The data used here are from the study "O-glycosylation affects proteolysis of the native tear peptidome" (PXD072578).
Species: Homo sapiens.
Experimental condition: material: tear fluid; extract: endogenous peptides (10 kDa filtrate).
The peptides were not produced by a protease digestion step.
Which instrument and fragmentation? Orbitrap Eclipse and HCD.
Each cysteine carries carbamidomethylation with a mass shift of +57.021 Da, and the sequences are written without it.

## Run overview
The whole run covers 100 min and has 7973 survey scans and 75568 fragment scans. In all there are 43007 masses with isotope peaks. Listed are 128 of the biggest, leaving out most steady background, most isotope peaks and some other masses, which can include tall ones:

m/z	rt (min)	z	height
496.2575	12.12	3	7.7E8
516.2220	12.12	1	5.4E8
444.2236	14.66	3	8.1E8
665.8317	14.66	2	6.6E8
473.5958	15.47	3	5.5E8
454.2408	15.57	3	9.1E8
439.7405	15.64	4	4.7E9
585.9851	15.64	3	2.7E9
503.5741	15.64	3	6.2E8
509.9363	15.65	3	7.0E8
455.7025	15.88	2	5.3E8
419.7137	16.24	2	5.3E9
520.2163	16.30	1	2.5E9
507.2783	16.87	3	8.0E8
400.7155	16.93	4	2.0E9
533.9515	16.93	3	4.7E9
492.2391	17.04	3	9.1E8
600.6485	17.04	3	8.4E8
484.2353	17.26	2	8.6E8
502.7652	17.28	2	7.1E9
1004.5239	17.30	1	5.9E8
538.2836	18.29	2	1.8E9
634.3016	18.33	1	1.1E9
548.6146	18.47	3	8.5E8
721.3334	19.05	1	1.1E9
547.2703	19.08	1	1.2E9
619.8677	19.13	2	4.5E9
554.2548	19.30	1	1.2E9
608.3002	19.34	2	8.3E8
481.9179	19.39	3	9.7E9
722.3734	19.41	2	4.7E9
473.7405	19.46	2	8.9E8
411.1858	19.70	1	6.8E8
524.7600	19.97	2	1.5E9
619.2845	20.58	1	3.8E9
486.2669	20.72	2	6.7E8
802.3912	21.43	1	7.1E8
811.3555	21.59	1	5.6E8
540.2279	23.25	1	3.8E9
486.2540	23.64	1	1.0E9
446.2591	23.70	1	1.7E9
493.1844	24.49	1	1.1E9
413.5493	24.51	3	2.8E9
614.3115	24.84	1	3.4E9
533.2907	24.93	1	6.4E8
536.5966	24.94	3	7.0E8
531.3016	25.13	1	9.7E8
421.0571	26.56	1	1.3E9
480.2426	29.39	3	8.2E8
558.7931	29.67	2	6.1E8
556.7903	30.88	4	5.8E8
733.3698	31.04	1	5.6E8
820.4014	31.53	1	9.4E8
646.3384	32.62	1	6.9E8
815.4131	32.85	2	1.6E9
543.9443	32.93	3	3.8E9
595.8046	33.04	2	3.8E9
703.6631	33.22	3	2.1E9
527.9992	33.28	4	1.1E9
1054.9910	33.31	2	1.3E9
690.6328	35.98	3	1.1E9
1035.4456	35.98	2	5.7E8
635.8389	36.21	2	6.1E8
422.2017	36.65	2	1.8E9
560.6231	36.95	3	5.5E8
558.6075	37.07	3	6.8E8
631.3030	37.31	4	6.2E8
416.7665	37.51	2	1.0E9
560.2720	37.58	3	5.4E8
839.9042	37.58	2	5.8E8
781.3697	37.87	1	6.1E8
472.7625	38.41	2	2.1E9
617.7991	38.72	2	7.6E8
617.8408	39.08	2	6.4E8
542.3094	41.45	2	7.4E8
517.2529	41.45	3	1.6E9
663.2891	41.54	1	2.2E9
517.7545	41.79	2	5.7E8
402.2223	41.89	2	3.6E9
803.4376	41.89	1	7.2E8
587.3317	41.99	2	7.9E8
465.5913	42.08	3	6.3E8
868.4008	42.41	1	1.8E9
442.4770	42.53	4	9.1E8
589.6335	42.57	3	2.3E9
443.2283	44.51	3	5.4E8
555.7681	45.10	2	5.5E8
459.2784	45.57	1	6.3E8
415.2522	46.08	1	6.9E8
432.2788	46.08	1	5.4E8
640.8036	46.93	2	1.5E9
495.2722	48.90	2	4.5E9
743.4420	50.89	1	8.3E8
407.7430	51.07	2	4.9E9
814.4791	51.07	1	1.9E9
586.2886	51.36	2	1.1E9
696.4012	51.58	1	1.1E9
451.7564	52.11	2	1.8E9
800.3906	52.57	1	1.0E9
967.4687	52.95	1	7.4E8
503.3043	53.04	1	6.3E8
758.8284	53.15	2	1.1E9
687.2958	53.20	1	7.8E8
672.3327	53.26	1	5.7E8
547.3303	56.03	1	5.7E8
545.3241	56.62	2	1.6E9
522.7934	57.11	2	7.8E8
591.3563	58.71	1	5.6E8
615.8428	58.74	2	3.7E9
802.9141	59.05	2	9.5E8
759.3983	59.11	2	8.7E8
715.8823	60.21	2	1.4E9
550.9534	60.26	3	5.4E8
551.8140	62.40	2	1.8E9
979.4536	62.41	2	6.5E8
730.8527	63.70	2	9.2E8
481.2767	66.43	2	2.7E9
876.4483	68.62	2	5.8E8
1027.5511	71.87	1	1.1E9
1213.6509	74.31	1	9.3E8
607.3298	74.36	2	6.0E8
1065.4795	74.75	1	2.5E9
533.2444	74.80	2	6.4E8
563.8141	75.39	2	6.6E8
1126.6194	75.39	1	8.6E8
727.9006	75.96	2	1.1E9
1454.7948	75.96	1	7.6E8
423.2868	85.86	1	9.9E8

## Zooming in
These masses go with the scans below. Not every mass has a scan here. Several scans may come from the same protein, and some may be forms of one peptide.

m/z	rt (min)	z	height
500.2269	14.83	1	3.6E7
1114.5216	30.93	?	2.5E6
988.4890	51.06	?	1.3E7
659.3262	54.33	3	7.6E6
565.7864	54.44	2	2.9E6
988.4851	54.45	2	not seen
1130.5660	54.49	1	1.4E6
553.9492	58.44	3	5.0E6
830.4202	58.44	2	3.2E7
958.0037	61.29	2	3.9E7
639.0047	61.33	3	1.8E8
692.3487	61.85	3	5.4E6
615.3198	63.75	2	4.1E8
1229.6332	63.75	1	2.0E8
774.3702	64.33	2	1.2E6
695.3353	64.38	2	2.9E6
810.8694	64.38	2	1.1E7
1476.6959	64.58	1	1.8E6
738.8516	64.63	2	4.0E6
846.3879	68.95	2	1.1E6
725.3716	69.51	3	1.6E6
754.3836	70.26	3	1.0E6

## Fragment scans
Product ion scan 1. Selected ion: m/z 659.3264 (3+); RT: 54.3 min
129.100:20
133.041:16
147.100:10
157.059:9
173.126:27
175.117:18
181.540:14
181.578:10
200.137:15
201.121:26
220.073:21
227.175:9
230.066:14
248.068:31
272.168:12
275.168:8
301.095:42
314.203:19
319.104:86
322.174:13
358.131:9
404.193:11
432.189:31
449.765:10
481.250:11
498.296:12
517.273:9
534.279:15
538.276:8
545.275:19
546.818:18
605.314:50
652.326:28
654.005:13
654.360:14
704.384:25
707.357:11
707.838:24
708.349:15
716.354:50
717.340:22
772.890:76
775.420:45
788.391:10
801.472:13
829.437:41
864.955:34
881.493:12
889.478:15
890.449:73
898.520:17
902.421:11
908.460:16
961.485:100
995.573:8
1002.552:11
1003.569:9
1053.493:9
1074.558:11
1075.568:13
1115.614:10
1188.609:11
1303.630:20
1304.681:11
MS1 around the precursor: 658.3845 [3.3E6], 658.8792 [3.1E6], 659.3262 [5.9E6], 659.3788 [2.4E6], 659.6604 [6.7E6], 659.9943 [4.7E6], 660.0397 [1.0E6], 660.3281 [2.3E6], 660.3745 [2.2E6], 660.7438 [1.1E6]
Ranked matches:
1) CSALLQDNIADAVACAKR [confident]
Fragment matches:
133.041  a1
175.117  y1
200.137  int. AK
220.073  a2
227.175  int. LL
248.068  b2
301.095  b3-H2O
319.104  b3
358.131  int. QDN
404.193  a4
432.189  b4
481.250  y9²⁺
534.279  y4
545.275  b5
605.314  y5
652.326  y12²⁺
704.384  y6
707.357  y13-H2O²⁺
707.838  y13-NH3²⁺
716.354  y13²⁺
772.890  y14²⁺
775.420  y7
829.437  y15²⁺
864.955  y16²⁺
890.449  y8
908.460  y17²⁺
961.485  y9
1074.558  y10
1075.568  y10+i
1188.609  y11
1303.630  y12

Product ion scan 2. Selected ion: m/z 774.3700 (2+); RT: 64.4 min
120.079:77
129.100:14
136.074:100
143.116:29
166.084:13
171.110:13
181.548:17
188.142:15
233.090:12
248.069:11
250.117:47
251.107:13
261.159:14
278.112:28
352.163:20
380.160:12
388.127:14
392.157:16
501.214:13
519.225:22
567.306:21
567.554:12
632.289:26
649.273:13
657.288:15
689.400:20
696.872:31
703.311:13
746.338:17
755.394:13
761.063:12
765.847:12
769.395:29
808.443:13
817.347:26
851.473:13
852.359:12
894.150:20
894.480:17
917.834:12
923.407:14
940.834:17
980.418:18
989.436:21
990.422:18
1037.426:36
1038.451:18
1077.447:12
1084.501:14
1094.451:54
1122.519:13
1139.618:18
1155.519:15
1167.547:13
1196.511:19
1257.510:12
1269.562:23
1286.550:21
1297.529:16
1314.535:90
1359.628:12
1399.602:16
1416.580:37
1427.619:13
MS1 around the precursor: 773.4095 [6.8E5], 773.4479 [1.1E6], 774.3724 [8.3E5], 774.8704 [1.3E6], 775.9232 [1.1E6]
Ranked matches:
1) SCSALLQDNIADAVA [probable]
Fragment matches:
248.069  b2
388.127  b4-H2O
501.214  b5-H2O
519.225  b5
765.847  precursor-NH3²⁺
989.436  b9
1084.501  b10-H2O
1359.628  b13

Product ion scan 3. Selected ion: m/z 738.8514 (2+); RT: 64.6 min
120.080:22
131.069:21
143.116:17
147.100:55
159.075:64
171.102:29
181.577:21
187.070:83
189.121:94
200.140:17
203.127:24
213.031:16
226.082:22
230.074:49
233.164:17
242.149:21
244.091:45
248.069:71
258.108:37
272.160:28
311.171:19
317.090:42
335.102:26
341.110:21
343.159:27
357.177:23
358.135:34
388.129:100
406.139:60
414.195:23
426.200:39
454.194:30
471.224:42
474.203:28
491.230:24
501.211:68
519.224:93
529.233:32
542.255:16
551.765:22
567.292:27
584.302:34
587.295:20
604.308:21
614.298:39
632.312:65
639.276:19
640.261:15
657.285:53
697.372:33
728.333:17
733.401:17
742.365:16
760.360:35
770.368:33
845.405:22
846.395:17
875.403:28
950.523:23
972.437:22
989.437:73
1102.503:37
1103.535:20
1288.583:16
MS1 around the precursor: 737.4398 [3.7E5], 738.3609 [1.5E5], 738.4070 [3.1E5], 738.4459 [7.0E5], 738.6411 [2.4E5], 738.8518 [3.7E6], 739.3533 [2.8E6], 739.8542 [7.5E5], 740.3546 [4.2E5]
Compared with scan 2, this peptide measures about 71.04 Da lighter. The peaks in common include scan 2's b2, b5 and b9. Moved by the same mass: that scan's b13 to 1288.583 (b12 here).
Ranked matches:
1) SCSALLQDNIADAV [confident]
Fragment matches:
159.075  int. SA
187.070  int. AD
189.121  y2
242.149  int. LQ
244.091  int. QD
248.069  b2
258.108  int. ADA
272.160  int. SAL
317.090  b3-H2O
335.102  b3
343.159  int. DNI
357.177  y4-H2O
358.135  int. QDN
388.129  b4-H2O
406.139  b4
491.230  a5
501.211  b5-H2O
519.224  b5
584.302  y6-H2O
604.308  a6
614.298  b6-H2O
632.312  b6
742.365  b7-H2O
760.360  b7
845.405  y8
875.403  b8
989.437  b9
1102.503  b10
1288.583  b12

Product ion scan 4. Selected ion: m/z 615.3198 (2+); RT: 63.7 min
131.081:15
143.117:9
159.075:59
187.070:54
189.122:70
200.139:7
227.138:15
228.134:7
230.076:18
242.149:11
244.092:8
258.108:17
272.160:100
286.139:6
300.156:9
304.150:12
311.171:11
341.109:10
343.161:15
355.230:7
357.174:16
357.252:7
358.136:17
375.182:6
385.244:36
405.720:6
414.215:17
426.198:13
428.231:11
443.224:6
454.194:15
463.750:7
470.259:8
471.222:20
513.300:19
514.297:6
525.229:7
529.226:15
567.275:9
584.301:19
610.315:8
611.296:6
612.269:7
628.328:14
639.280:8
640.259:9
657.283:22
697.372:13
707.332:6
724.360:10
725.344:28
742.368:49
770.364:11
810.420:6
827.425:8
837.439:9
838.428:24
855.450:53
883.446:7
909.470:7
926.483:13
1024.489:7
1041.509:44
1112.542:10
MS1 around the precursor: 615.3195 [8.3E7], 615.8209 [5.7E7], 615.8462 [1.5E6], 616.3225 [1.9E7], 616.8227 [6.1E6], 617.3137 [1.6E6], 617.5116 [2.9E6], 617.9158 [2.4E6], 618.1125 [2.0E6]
Relative to scan 3, the neutral mass is about 247.06 Da lighter. Shared peaks include scan 3's y2. Moved by the same mass: scan 3's b4 to 159.075 (b2 here), b5 to 272.160 (b3 here), b6 to 385.244 (b4 here), b7 to 513.300 (b5 here), b8 to 628.328 (b6 here).
Ranked matches:
1) SALLQDNIADAV [confident]
Fragment matches:
131.081  a2
159.075  b2
187.070  int. AD
189.122  y2
200.139  int. NI-CO
228.134  int. NI
230.076  int. DN
242.149  int. LQ
244.092  int. QD
258.108  int. ADA
272.160  b3
286.139  y3-H2O
300.156  int. IAD
304.150  y3
343.161  int. DNI
355.230  int. LLQ
357.174  y4-H2O
358.136  int. QDN
375.182  y4
385.244  b4
470.259  y5-H2O
513.300  b5
584.301  y6-H2O
610.315  b6-H2O
611.296  b6-NH3
628.328  b6
724.360  b7-H2O
725.344  b7-NH3
742.368  b7
837.439  b8-H2O
838.428  b8-NH3
855.450  b8
909.470  b9-NH3
926.483  b9
1024.489  b10-NH3
1041.509  b10
1112.542  b11

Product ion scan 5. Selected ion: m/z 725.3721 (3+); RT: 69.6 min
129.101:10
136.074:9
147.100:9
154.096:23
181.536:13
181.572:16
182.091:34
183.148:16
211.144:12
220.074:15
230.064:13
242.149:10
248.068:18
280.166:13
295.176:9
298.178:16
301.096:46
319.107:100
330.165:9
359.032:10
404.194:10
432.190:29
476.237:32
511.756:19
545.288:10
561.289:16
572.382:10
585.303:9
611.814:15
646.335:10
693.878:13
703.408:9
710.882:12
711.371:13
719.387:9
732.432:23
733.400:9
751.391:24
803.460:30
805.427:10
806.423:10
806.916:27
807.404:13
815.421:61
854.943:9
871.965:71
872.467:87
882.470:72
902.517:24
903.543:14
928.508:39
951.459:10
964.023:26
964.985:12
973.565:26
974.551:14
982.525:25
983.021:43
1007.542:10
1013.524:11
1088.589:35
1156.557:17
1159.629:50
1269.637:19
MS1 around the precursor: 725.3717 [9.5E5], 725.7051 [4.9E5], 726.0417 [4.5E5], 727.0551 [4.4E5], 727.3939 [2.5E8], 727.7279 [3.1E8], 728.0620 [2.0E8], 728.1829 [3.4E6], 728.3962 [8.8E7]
Compared with scan 1, the neutral mass is about 198.14 Da heavier. Shared peaks include that scan's b2, b3 and b4. Moved by the same mass: scan 1's y5 to 803.460 (y7 here), y6 to 902.517 (y8 here), y7 to 973.565 (y9 here), y8 to 1088.589 (y10 here), y9 to 1159.629 (y11 here).
Ranked matches:
1) CSALLQDNIADAVACAKRVV [confident]
Fragment matches:
220.074  a2
242.149  int. LQ
248.068  b2
301.096  b3-H2O
319.107  b3
404.194  a4
432.190  b4
572.382  y5
693.878  y13²⁺
751.391  y14²⁺
803.460  y7
806.423  y15-H2O²⁺
806.916  y15-NH3²⁺
815.421  y15²⁺
871.965  y16²⁺
872.467  y16²⁺+i
902.517  y8
928.508  y17²⁺
964.023  y18²⁺
973.565  y9
1007.542  y19²⁺
1088.589  y10
1159.629  y11

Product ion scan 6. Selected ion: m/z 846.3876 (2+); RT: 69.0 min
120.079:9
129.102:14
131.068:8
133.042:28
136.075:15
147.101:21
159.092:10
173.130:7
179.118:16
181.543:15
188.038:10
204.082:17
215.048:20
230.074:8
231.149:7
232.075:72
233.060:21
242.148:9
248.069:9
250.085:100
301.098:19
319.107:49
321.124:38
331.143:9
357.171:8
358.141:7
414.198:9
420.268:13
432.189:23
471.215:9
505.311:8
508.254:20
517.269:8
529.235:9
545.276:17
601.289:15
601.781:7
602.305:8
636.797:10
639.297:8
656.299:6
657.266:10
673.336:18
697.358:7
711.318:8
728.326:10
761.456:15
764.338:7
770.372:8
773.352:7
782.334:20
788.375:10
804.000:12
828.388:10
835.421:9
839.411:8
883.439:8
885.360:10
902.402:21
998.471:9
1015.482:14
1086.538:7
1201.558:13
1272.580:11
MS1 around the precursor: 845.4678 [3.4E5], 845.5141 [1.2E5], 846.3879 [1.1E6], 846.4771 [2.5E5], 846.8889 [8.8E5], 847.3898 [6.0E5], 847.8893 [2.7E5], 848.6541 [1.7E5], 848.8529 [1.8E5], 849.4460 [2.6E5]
Against scan 1, the neutral mass is about 284.20 Da lighter. Recurring here: scan 1's b2, b3, b4 and b5. Moved by the same mass: that scan's y4 to 250.085 (y2 here), y5 to 321.124 (y3 here).
Ranked matches:
1) CSALLQDNIADAVACA [confident]
Fragment matches:
133.042  a1
232.075  y2-H2O
242.148  int. LQ
248.069  b2
250.085  y2
301.098  b3-H2O
319.107  b3
321.124  y3
331.143  int. VAC
414.198  int. DNIA
432.189  b4
545.276  b5
656.299  b6-NH3
673.336  b6
788.375  b7
885.360  b8-NH3
902.402  b8
998.471  b9-NH3
1015.482  b9
1086.538  b10
1201.558  b11
1272.580  b12

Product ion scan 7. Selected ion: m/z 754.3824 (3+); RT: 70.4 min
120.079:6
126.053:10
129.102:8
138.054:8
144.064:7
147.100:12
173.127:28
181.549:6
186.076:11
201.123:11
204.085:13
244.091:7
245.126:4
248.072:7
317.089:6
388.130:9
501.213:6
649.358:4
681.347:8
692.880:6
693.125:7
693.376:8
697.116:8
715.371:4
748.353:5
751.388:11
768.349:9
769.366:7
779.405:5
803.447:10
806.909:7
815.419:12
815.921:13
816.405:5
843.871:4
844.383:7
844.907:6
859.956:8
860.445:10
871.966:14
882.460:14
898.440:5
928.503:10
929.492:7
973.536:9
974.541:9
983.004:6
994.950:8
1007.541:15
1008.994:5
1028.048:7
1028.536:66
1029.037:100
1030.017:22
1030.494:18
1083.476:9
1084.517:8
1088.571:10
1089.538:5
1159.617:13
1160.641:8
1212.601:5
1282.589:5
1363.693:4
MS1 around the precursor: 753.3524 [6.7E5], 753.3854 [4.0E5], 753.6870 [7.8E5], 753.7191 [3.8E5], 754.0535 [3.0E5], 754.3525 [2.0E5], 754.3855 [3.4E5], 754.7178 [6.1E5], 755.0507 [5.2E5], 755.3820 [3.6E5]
Against scan 5, this peptide measures about 87.03 Da heavier. Recurring here: scan 5's y7, y10, y11, y14²⁺, y15²⁺, y16²⁺, y17²⁺ and y19²⁺.
Ranked matches:
1) SCSALLQDNIADAVACAKRVV [probable]
Fragment matches:
248.072  b2
317.089  b3-H2O
388.130  b4-H2O
501.213  b5-H2O
751.388  y14²⁺
803.447  y7
806.909  y15-NH3²⁺
815.419  y15²⁺
815.921  y15²⁺+i
871.966  y16²⁺
928.503  y17²⁺
1007.541  y19²⁺
1084.517  b10-H2O
1088.571  y10
1159.617  y11

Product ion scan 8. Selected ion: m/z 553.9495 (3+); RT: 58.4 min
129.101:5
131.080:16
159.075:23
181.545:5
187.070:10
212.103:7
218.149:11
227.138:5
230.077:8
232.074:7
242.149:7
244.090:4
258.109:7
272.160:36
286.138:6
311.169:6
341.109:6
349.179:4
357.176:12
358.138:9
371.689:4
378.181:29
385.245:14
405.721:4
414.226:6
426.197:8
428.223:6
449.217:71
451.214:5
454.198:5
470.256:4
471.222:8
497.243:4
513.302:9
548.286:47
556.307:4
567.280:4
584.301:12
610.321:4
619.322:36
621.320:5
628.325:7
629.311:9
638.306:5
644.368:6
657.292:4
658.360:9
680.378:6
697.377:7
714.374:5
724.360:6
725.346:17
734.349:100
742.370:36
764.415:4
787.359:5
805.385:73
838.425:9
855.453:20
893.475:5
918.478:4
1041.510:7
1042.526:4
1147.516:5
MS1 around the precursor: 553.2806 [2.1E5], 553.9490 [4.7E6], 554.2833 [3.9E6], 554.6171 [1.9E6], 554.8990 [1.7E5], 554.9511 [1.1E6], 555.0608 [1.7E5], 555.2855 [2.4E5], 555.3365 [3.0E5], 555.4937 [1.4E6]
Against scan 4, the neutral mass is about 430.20 Da heavier. Recurring here: scan 4's b2, b3, b4, b5, b6, b7, b8 and b10. Shifted by that mass: scan 4's y2 to 619.322 (y6 here), y3 to 734.349 (y7 here), y4 to 805.385 (y8 here).
Ranked matches:
1) SALLQDNIADAVACAK [confident]
Fragment matches:
129.101  y1-H2O
131.080  a2
159.075  b2
187.070  int. AD
218.149  y2
230.077  int. DN
232.074  int. AC
242.149  int. LQ
244.090  int. QD
258.109  int. ADA
272.160  b3
286.138  int. DAV
357.176  int. LQD
378.181  y3
385.245  b4
449.217  y4
470.256  int. LLQD
471.222  int. LQDN
513.302  b5
548.286  y5
610.321  b6-H2O
619.322  y6
628.325  b6
638.306  y12²⁺
714.374  a7
724.360  b7-H2O
725.346  b7-NH3
734.349  y7
742.370  b7
805.385  y8
838.425  b8-NH3
855.453  b8
918.478  y9
1041.510  b10

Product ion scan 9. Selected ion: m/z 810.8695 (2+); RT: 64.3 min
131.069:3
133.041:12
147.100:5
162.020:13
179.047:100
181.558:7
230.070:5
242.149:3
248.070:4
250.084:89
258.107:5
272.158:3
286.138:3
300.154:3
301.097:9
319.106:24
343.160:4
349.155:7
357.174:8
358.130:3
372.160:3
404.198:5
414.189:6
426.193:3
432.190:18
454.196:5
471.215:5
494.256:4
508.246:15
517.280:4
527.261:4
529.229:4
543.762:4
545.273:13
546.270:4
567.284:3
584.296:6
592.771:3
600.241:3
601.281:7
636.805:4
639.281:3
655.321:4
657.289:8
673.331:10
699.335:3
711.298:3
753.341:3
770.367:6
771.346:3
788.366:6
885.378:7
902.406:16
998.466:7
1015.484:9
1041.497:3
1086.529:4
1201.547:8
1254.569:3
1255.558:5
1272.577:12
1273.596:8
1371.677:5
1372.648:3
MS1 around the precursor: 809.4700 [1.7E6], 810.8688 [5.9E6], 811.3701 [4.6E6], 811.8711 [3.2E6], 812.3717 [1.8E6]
Compared with scan 6, the neutral mass is about 71.04 Da lighter. The peaks in common include scan 6's b5, b6, b7, b8, b9, b10, b11 and b12. Shifted by that mass: that scan's y2 to 179.047 (y1 here), y3 to 250.084 (y2 here).
Ranked matches:
1) CSALLQDNIADAVAC [confident]
Fragment matches:
133.041  a1
179.047  y1
242.149  int. LQ
248.070  b2
250.084  y2
258.107  int. ADA
272.158  int. SAL
286.138  int. DAV
300.154  int. IAD
301.097  b3-H2O
319.106  b3
343.160  int. DNI
349.155  y3
357.174  int. LQD
404.198  a4
432.190  b4
471.215  int. LQDN
517.280  a5
527.261  b5-H2O
545.273  b5
655.321  b6-H2O
673.331  b6
771.346  b7-NH3
788.366  b7
885.378  b8-NH3
902.406  b8
998.466  b9-NH3
1015.484  b9
1086.529  b10
1201.547  b11
1254.569  b12-H2O
1255.558  b12-NH3
1272.577  b12
1371.677  b13

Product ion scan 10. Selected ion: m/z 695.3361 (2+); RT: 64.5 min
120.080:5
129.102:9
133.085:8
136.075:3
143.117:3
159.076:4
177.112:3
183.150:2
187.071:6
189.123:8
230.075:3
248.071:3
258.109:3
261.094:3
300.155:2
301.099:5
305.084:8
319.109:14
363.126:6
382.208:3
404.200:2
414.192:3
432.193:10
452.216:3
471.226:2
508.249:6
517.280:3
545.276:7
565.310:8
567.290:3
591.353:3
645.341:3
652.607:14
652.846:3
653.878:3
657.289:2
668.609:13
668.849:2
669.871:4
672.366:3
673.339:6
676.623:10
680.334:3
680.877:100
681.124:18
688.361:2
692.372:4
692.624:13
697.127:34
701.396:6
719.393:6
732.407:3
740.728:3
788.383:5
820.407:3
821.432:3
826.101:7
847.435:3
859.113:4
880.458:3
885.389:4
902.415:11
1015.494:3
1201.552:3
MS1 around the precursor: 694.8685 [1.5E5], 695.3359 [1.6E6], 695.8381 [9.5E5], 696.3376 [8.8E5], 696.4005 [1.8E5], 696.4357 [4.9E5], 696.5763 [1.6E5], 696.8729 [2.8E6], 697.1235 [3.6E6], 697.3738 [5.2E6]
Relative to scan 3, the neutral mass is about 87.03 Da lighter. Shared peaks include scan 3's y2. Shifted by that mass: that scan's b3 to 248.071 (b2 here), b4 to 319.109 (b3 here), b5 to 432.193 (b4 here), b6 to 545.276 (b5 here), b7 to 673.339 (b6 here).
Ranked matches:
1) CSALLQDNIADAV [confident]
Fragment matches:
189.123  y2
248.071  b2
301.099  b3-H2O
319.109  b3
404.200  a4
432.193  b4
517.280  a5
545.276  b5
645.341  a6
673.339  b6
885.389  b8-NH3
902.415  b8
1015.494  b9
1201.552  b11

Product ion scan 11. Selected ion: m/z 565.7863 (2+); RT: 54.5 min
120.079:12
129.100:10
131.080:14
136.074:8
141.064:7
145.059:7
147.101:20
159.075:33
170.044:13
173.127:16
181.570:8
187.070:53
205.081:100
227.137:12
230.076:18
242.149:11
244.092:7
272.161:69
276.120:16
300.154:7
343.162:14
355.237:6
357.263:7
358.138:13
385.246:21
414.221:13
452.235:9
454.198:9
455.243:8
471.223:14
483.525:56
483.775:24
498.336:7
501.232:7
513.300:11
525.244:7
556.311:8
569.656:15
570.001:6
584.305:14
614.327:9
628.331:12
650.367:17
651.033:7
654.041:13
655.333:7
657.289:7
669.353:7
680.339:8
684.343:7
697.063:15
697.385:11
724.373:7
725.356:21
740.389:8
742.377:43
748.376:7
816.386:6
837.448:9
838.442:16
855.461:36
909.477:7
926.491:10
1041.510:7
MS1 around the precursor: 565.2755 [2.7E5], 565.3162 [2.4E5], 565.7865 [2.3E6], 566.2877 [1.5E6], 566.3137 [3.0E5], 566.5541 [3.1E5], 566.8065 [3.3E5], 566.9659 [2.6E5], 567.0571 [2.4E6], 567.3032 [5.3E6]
Against scan 4, the neutral mass is about 99.07 Da lighter. Recurring here: that scan's b3, b4, b5, b6, b7, b8, b9 and b10. Shifted by that mass: that scan's y3 to 205.081 (y2 here), y4 to 276.120 (y3 here).
Ranked matches:
1) SALLQDNIADA [confident]
Fragment matches:
131.080  a2
141.064  b2-H2O
159.075  b2
187.070  y2-H2O
205.081  y2
230.076  int. DN
242.149  int. LQ
244.092  int. QD
272.161  b3
276.120  y3
300.154  int. IAD
343.162  int. DNI
355.237  int. LLQ
358.138  int. QDN
385.246  b4
471.223  int. LQDN
513.300  b5
628.331  b6
724.373  b7-H2O
725.356  b7-NH3
742.377  b7
837.448  b8-H2O
838.442  b8-NH3
855.461  b8
909.477  b9-NH3
926.491  b9
1041.510  b10

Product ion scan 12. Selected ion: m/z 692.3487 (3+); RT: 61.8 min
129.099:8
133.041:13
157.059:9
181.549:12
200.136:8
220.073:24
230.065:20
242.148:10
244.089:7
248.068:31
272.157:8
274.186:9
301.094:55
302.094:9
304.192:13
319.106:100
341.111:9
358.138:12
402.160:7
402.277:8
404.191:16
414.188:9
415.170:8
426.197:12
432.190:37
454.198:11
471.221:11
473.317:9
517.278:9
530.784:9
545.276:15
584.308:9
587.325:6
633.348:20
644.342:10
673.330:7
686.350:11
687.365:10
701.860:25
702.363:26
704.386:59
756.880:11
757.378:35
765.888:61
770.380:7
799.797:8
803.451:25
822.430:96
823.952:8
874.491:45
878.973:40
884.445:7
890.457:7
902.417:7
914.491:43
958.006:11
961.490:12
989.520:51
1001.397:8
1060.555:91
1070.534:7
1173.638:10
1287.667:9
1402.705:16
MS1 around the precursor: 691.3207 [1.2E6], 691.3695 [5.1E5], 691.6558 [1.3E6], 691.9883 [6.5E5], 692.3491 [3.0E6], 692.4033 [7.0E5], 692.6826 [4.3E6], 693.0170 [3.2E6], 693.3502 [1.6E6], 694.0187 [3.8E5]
Relative to scan 1, this peptide measures about 99.07 Da heavier. Shared peaks include that scan's b2, b3, b4 and b5. Shifted by that mass: scan 1's y1 to 274.186 (y2 here), y4 to 633.348 (y5 here), y5 to 704.386 (y6 here), y6 to 803.451 (y7 here), y7 to 874.491 (y8 here).
Ranked matches:
1) CSALLQDNIADAVACAKRV [confident]
Fragment matches:
133.041  a1
220.073  a2
242.148  int. LQ
248.068  b2
274.186  y2
301.094  b3-H2O
319.106  b3
358.138  int. QDN
402.277  y3
432.190  b4
471.221  int. LQDN
473.317  y4
517.278  a5
530.784  y10²⁺
545.276  b5
587.325  y11²⁺
633.348  y5
644.342  y12²⁺
673.330  b6
686.350  precursor-H2O³⁺
687.365  y6-NH3
701.860  y13²⁺
702.363  y13²⁺+i
704.386  y6
756.880  y14-H2O²⁺
757.378  y14-NH3²⁺
765.888  y14²⁺
803.451  y7
822.430  y15²⁺
874.491  y8
878.973  y16²⁺
902.417  b8
914.491  y17²⁺
958.006  y18²⁺
989.520  y9
1060.555  y10
1173.638  y11
1287.667  y12
1402.705  y13

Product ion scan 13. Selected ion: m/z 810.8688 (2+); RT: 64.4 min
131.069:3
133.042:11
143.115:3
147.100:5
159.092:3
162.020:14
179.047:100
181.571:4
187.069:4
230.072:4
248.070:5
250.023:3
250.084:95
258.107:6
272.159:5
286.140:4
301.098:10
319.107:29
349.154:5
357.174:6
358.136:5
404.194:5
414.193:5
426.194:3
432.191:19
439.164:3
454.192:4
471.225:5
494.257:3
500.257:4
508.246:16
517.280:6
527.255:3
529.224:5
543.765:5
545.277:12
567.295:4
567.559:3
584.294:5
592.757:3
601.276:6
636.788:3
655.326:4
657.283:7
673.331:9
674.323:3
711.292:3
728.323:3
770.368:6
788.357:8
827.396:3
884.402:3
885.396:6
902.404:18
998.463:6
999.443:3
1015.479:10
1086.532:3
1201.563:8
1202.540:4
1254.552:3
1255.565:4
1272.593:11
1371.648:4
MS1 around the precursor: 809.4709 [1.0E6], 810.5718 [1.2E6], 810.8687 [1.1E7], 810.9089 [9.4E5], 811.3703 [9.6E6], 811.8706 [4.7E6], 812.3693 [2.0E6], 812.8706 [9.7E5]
The same precursor as scan 9 and at about the same time. Shared peaks include scan 9's b9, b10, b11, b12, b13, y1, y2 and y3.
Ranked matches:
1) CSALLQDNIADAVAC [confident]
Fragment matches:
133.042  a1
179.047  y1
187.069  int. AD
248.070  b2
250.084  y2
258.107  int. ADA
272.159  int. SAL
286.140  int. DAV
301.098  b3-H2O
319.107  b3
349.154  y3
357.174  int. LQD
358.136  int. QDN
404.194  a4
432.191  b4
517.280  a5
527.255  b5-H2O
545.277  b5
655.326  b6-H2O
673.331  b6
788.357  b7
884.402  b8-H2O
902.404  b8
998.463  b9-NH3
1015.479  b9
1086.532  b10
1201.563  b11
1255.565  b12-NH3
1272.593  b12
1371.648  b13

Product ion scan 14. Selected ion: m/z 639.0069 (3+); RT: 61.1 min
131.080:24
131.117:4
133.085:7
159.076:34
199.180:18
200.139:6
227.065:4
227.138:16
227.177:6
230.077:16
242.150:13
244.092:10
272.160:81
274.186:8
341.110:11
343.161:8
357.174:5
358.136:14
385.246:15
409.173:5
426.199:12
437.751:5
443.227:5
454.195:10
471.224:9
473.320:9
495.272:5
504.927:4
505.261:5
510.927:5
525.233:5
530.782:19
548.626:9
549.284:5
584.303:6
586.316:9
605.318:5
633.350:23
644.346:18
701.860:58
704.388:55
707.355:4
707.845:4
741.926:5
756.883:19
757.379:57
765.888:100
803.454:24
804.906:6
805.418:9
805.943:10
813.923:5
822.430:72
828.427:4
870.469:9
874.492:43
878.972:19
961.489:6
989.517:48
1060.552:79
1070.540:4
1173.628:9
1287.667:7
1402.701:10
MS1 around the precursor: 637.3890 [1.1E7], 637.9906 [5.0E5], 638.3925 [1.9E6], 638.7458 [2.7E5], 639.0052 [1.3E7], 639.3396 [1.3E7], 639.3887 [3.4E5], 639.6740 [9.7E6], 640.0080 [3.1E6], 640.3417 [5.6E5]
Compared with scan 12, this peptide measures about 160.03 Da lighter. The peaks in common include that scan's y11, y12, y12²⁺, y13, y13²⁺, y14²⁺, y15²⁺ and y16²⁺. Shifted by that mass: scan 12's b3 to 159.076 (b2 here), b4 to 272.160 (b3 here), b5 to 385.246 (b4 here).
Ranked matches:
1) SALLQDNIADAVACAKRV [confident]
Fragment matches:
131.080  a2
159.076  b2
199.180  int. LL-CO
200.139  int. AK
227.177  int. LL
230.077  int. DN
242.150  int. LQ
244.092  int. QD
272.160  b3
274.186  y2
343.161  int. DNI
357.174  int. LQD
358.136  int. QDN
385.246  b4
437.751  y8²⁺
473.320  y4
530.782  y10²⁺
548.626  y15³⁺
586.316  y16³⁺
633.350  y5
644.346  y12²⁺
701.860  y13²⁺
704.388  y6
756.883  y14-H2O²⁺
757.379  y14-NH3²⁺
765.888  y14²⁺
803.454  y7
813.923  y15-NH3²⁺
822.430  y15²⁺
870.469  y16-NH3²⁺
874.492  y8
878.972  y16²⁺
989.517  y9
1060.552  y10
1173.628  y11
1287.667  y12
1402.701  y13

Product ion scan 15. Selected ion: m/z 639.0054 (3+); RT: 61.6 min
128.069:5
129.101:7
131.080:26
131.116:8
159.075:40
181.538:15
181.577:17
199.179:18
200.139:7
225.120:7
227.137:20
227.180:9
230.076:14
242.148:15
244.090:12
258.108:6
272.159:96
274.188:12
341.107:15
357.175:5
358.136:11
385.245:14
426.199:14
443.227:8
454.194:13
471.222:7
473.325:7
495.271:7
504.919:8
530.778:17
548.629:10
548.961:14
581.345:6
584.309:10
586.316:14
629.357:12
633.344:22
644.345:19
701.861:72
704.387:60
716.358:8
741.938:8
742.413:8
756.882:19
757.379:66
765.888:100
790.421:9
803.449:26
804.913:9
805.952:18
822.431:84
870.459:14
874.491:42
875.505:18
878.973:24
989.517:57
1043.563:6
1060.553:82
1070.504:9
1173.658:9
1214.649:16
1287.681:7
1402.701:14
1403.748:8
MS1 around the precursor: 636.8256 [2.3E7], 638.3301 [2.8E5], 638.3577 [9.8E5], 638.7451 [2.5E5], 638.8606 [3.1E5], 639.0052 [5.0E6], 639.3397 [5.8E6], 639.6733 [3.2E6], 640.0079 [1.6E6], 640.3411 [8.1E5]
Same precursor as scan 14 and at about the same time. The peaks in common include that scan's y12, y12²⁺, y13, y13²⁺, y14²⁺, y15²⁺, y16²⁺ and y16³⁺.
Ranked matches:
1) SALLQDNIADAVACAKRV [confident]
Fragment matches:
131.080  a2
159.075  b2
200.139  int. AK
230.076  int. DN
242.148  int. LQ
258.108  int. ADA
272.159  b3
274.188  y2
357.175  int. LQD
358.136  int. QDN
385.245  b4
471.222  int. LQDN
473.325  y4
495.271  y9²⁺
530.778  y10²⁺
586.316  y16³⁺
633.344  y5
644.345  y12²⁺
701.861  y13²⁺
704.387  y6
756.882  y14-H2O²⁺
757.379  y14-NH3²⁺
765.888  y14²⁺
803.449  y7
822.431  y15²⁺
870.459  y16-NH3²⁺
874.491  y8
878.973  y16²⁺
989.517  y9
1060.553  y10
1173.658  y11
1287.681  y12
1402.701  y13

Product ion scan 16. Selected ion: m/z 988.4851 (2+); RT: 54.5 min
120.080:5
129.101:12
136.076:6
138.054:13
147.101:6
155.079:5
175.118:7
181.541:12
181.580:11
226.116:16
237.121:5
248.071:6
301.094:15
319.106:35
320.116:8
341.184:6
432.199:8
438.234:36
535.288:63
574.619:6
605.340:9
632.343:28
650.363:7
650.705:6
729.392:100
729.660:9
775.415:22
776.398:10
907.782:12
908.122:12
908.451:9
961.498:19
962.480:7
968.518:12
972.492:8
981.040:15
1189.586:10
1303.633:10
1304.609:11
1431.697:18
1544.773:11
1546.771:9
Same neutral mass as scan 1, in a different charge state and at about the same time. Shared peaks include that scan's b2, b3, b4, y1, y7, y9 and y12.
Ranked matches:
1) CSALLQDNIADAVACAKR [probable]
Fragment matches:
175.118  y1
248.071  b2
301.094  b3-H2O
319.106  b3
432.199  b4
775.415  y7
961.498  y9
1303.633  y12
1431.697  y13
1544.773  y14

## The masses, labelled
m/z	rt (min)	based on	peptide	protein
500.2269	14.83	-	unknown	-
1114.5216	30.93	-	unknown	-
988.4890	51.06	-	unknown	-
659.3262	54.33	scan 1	CSALLQDNIADAVACAKR	LYZ
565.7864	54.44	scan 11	SALLQDNIADA	LYZ
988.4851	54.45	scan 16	CSALLQDNIADAVACAKR	LYZ
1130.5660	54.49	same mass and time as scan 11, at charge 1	SALLQDNIADA	LYZ
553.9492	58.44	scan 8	SALLQDNIADAVACAK	LYZ
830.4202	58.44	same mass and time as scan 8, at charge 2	SALLQDNIADAVACAK	LYZ
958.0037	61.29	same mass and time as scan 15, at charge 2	SALLQDNIADAVACAKRV	LYZ
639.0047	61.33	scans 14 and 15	SALLQDNIADAVACAKRV	LYZ
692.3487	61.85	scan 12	CSALLQDNIADAVACAKRV	LYZ
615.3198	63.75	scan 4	SALLQDNIADAV	LYZ
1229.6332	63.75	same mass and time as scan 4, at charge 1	SALLQDNIADAV	LYZ
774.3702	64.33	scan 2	SCSALLQDNIADAVA	LYZ
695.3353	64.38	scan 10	CSALLQDNIADAV	LYZ
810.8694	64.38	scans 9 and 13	CSALLQDNIADAVAC	LYZ
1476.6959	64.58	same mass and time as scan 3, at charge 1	SCSALLQDNIADAV	LYZ
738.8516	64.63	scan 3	SCSALLQDNIADAV	LYZ
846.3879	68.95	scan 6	CSALLQDNIADAVACA	LYZ
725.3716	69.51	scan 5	CSALLQDNIADAVACAKRVV	LYZ
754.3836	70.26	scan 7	SCSALLQDNIADAVACAKRVV	LYZ

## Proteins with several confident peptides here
- Scans 1, 2, 3, 4, 5, 6, 7, 8, 9, 10, 11, 12, 13, 14, 15 and 16: 13 peptides of Lysozyme C (LYZ, P61626). These scans cover residues 98-118 of its 148 residues.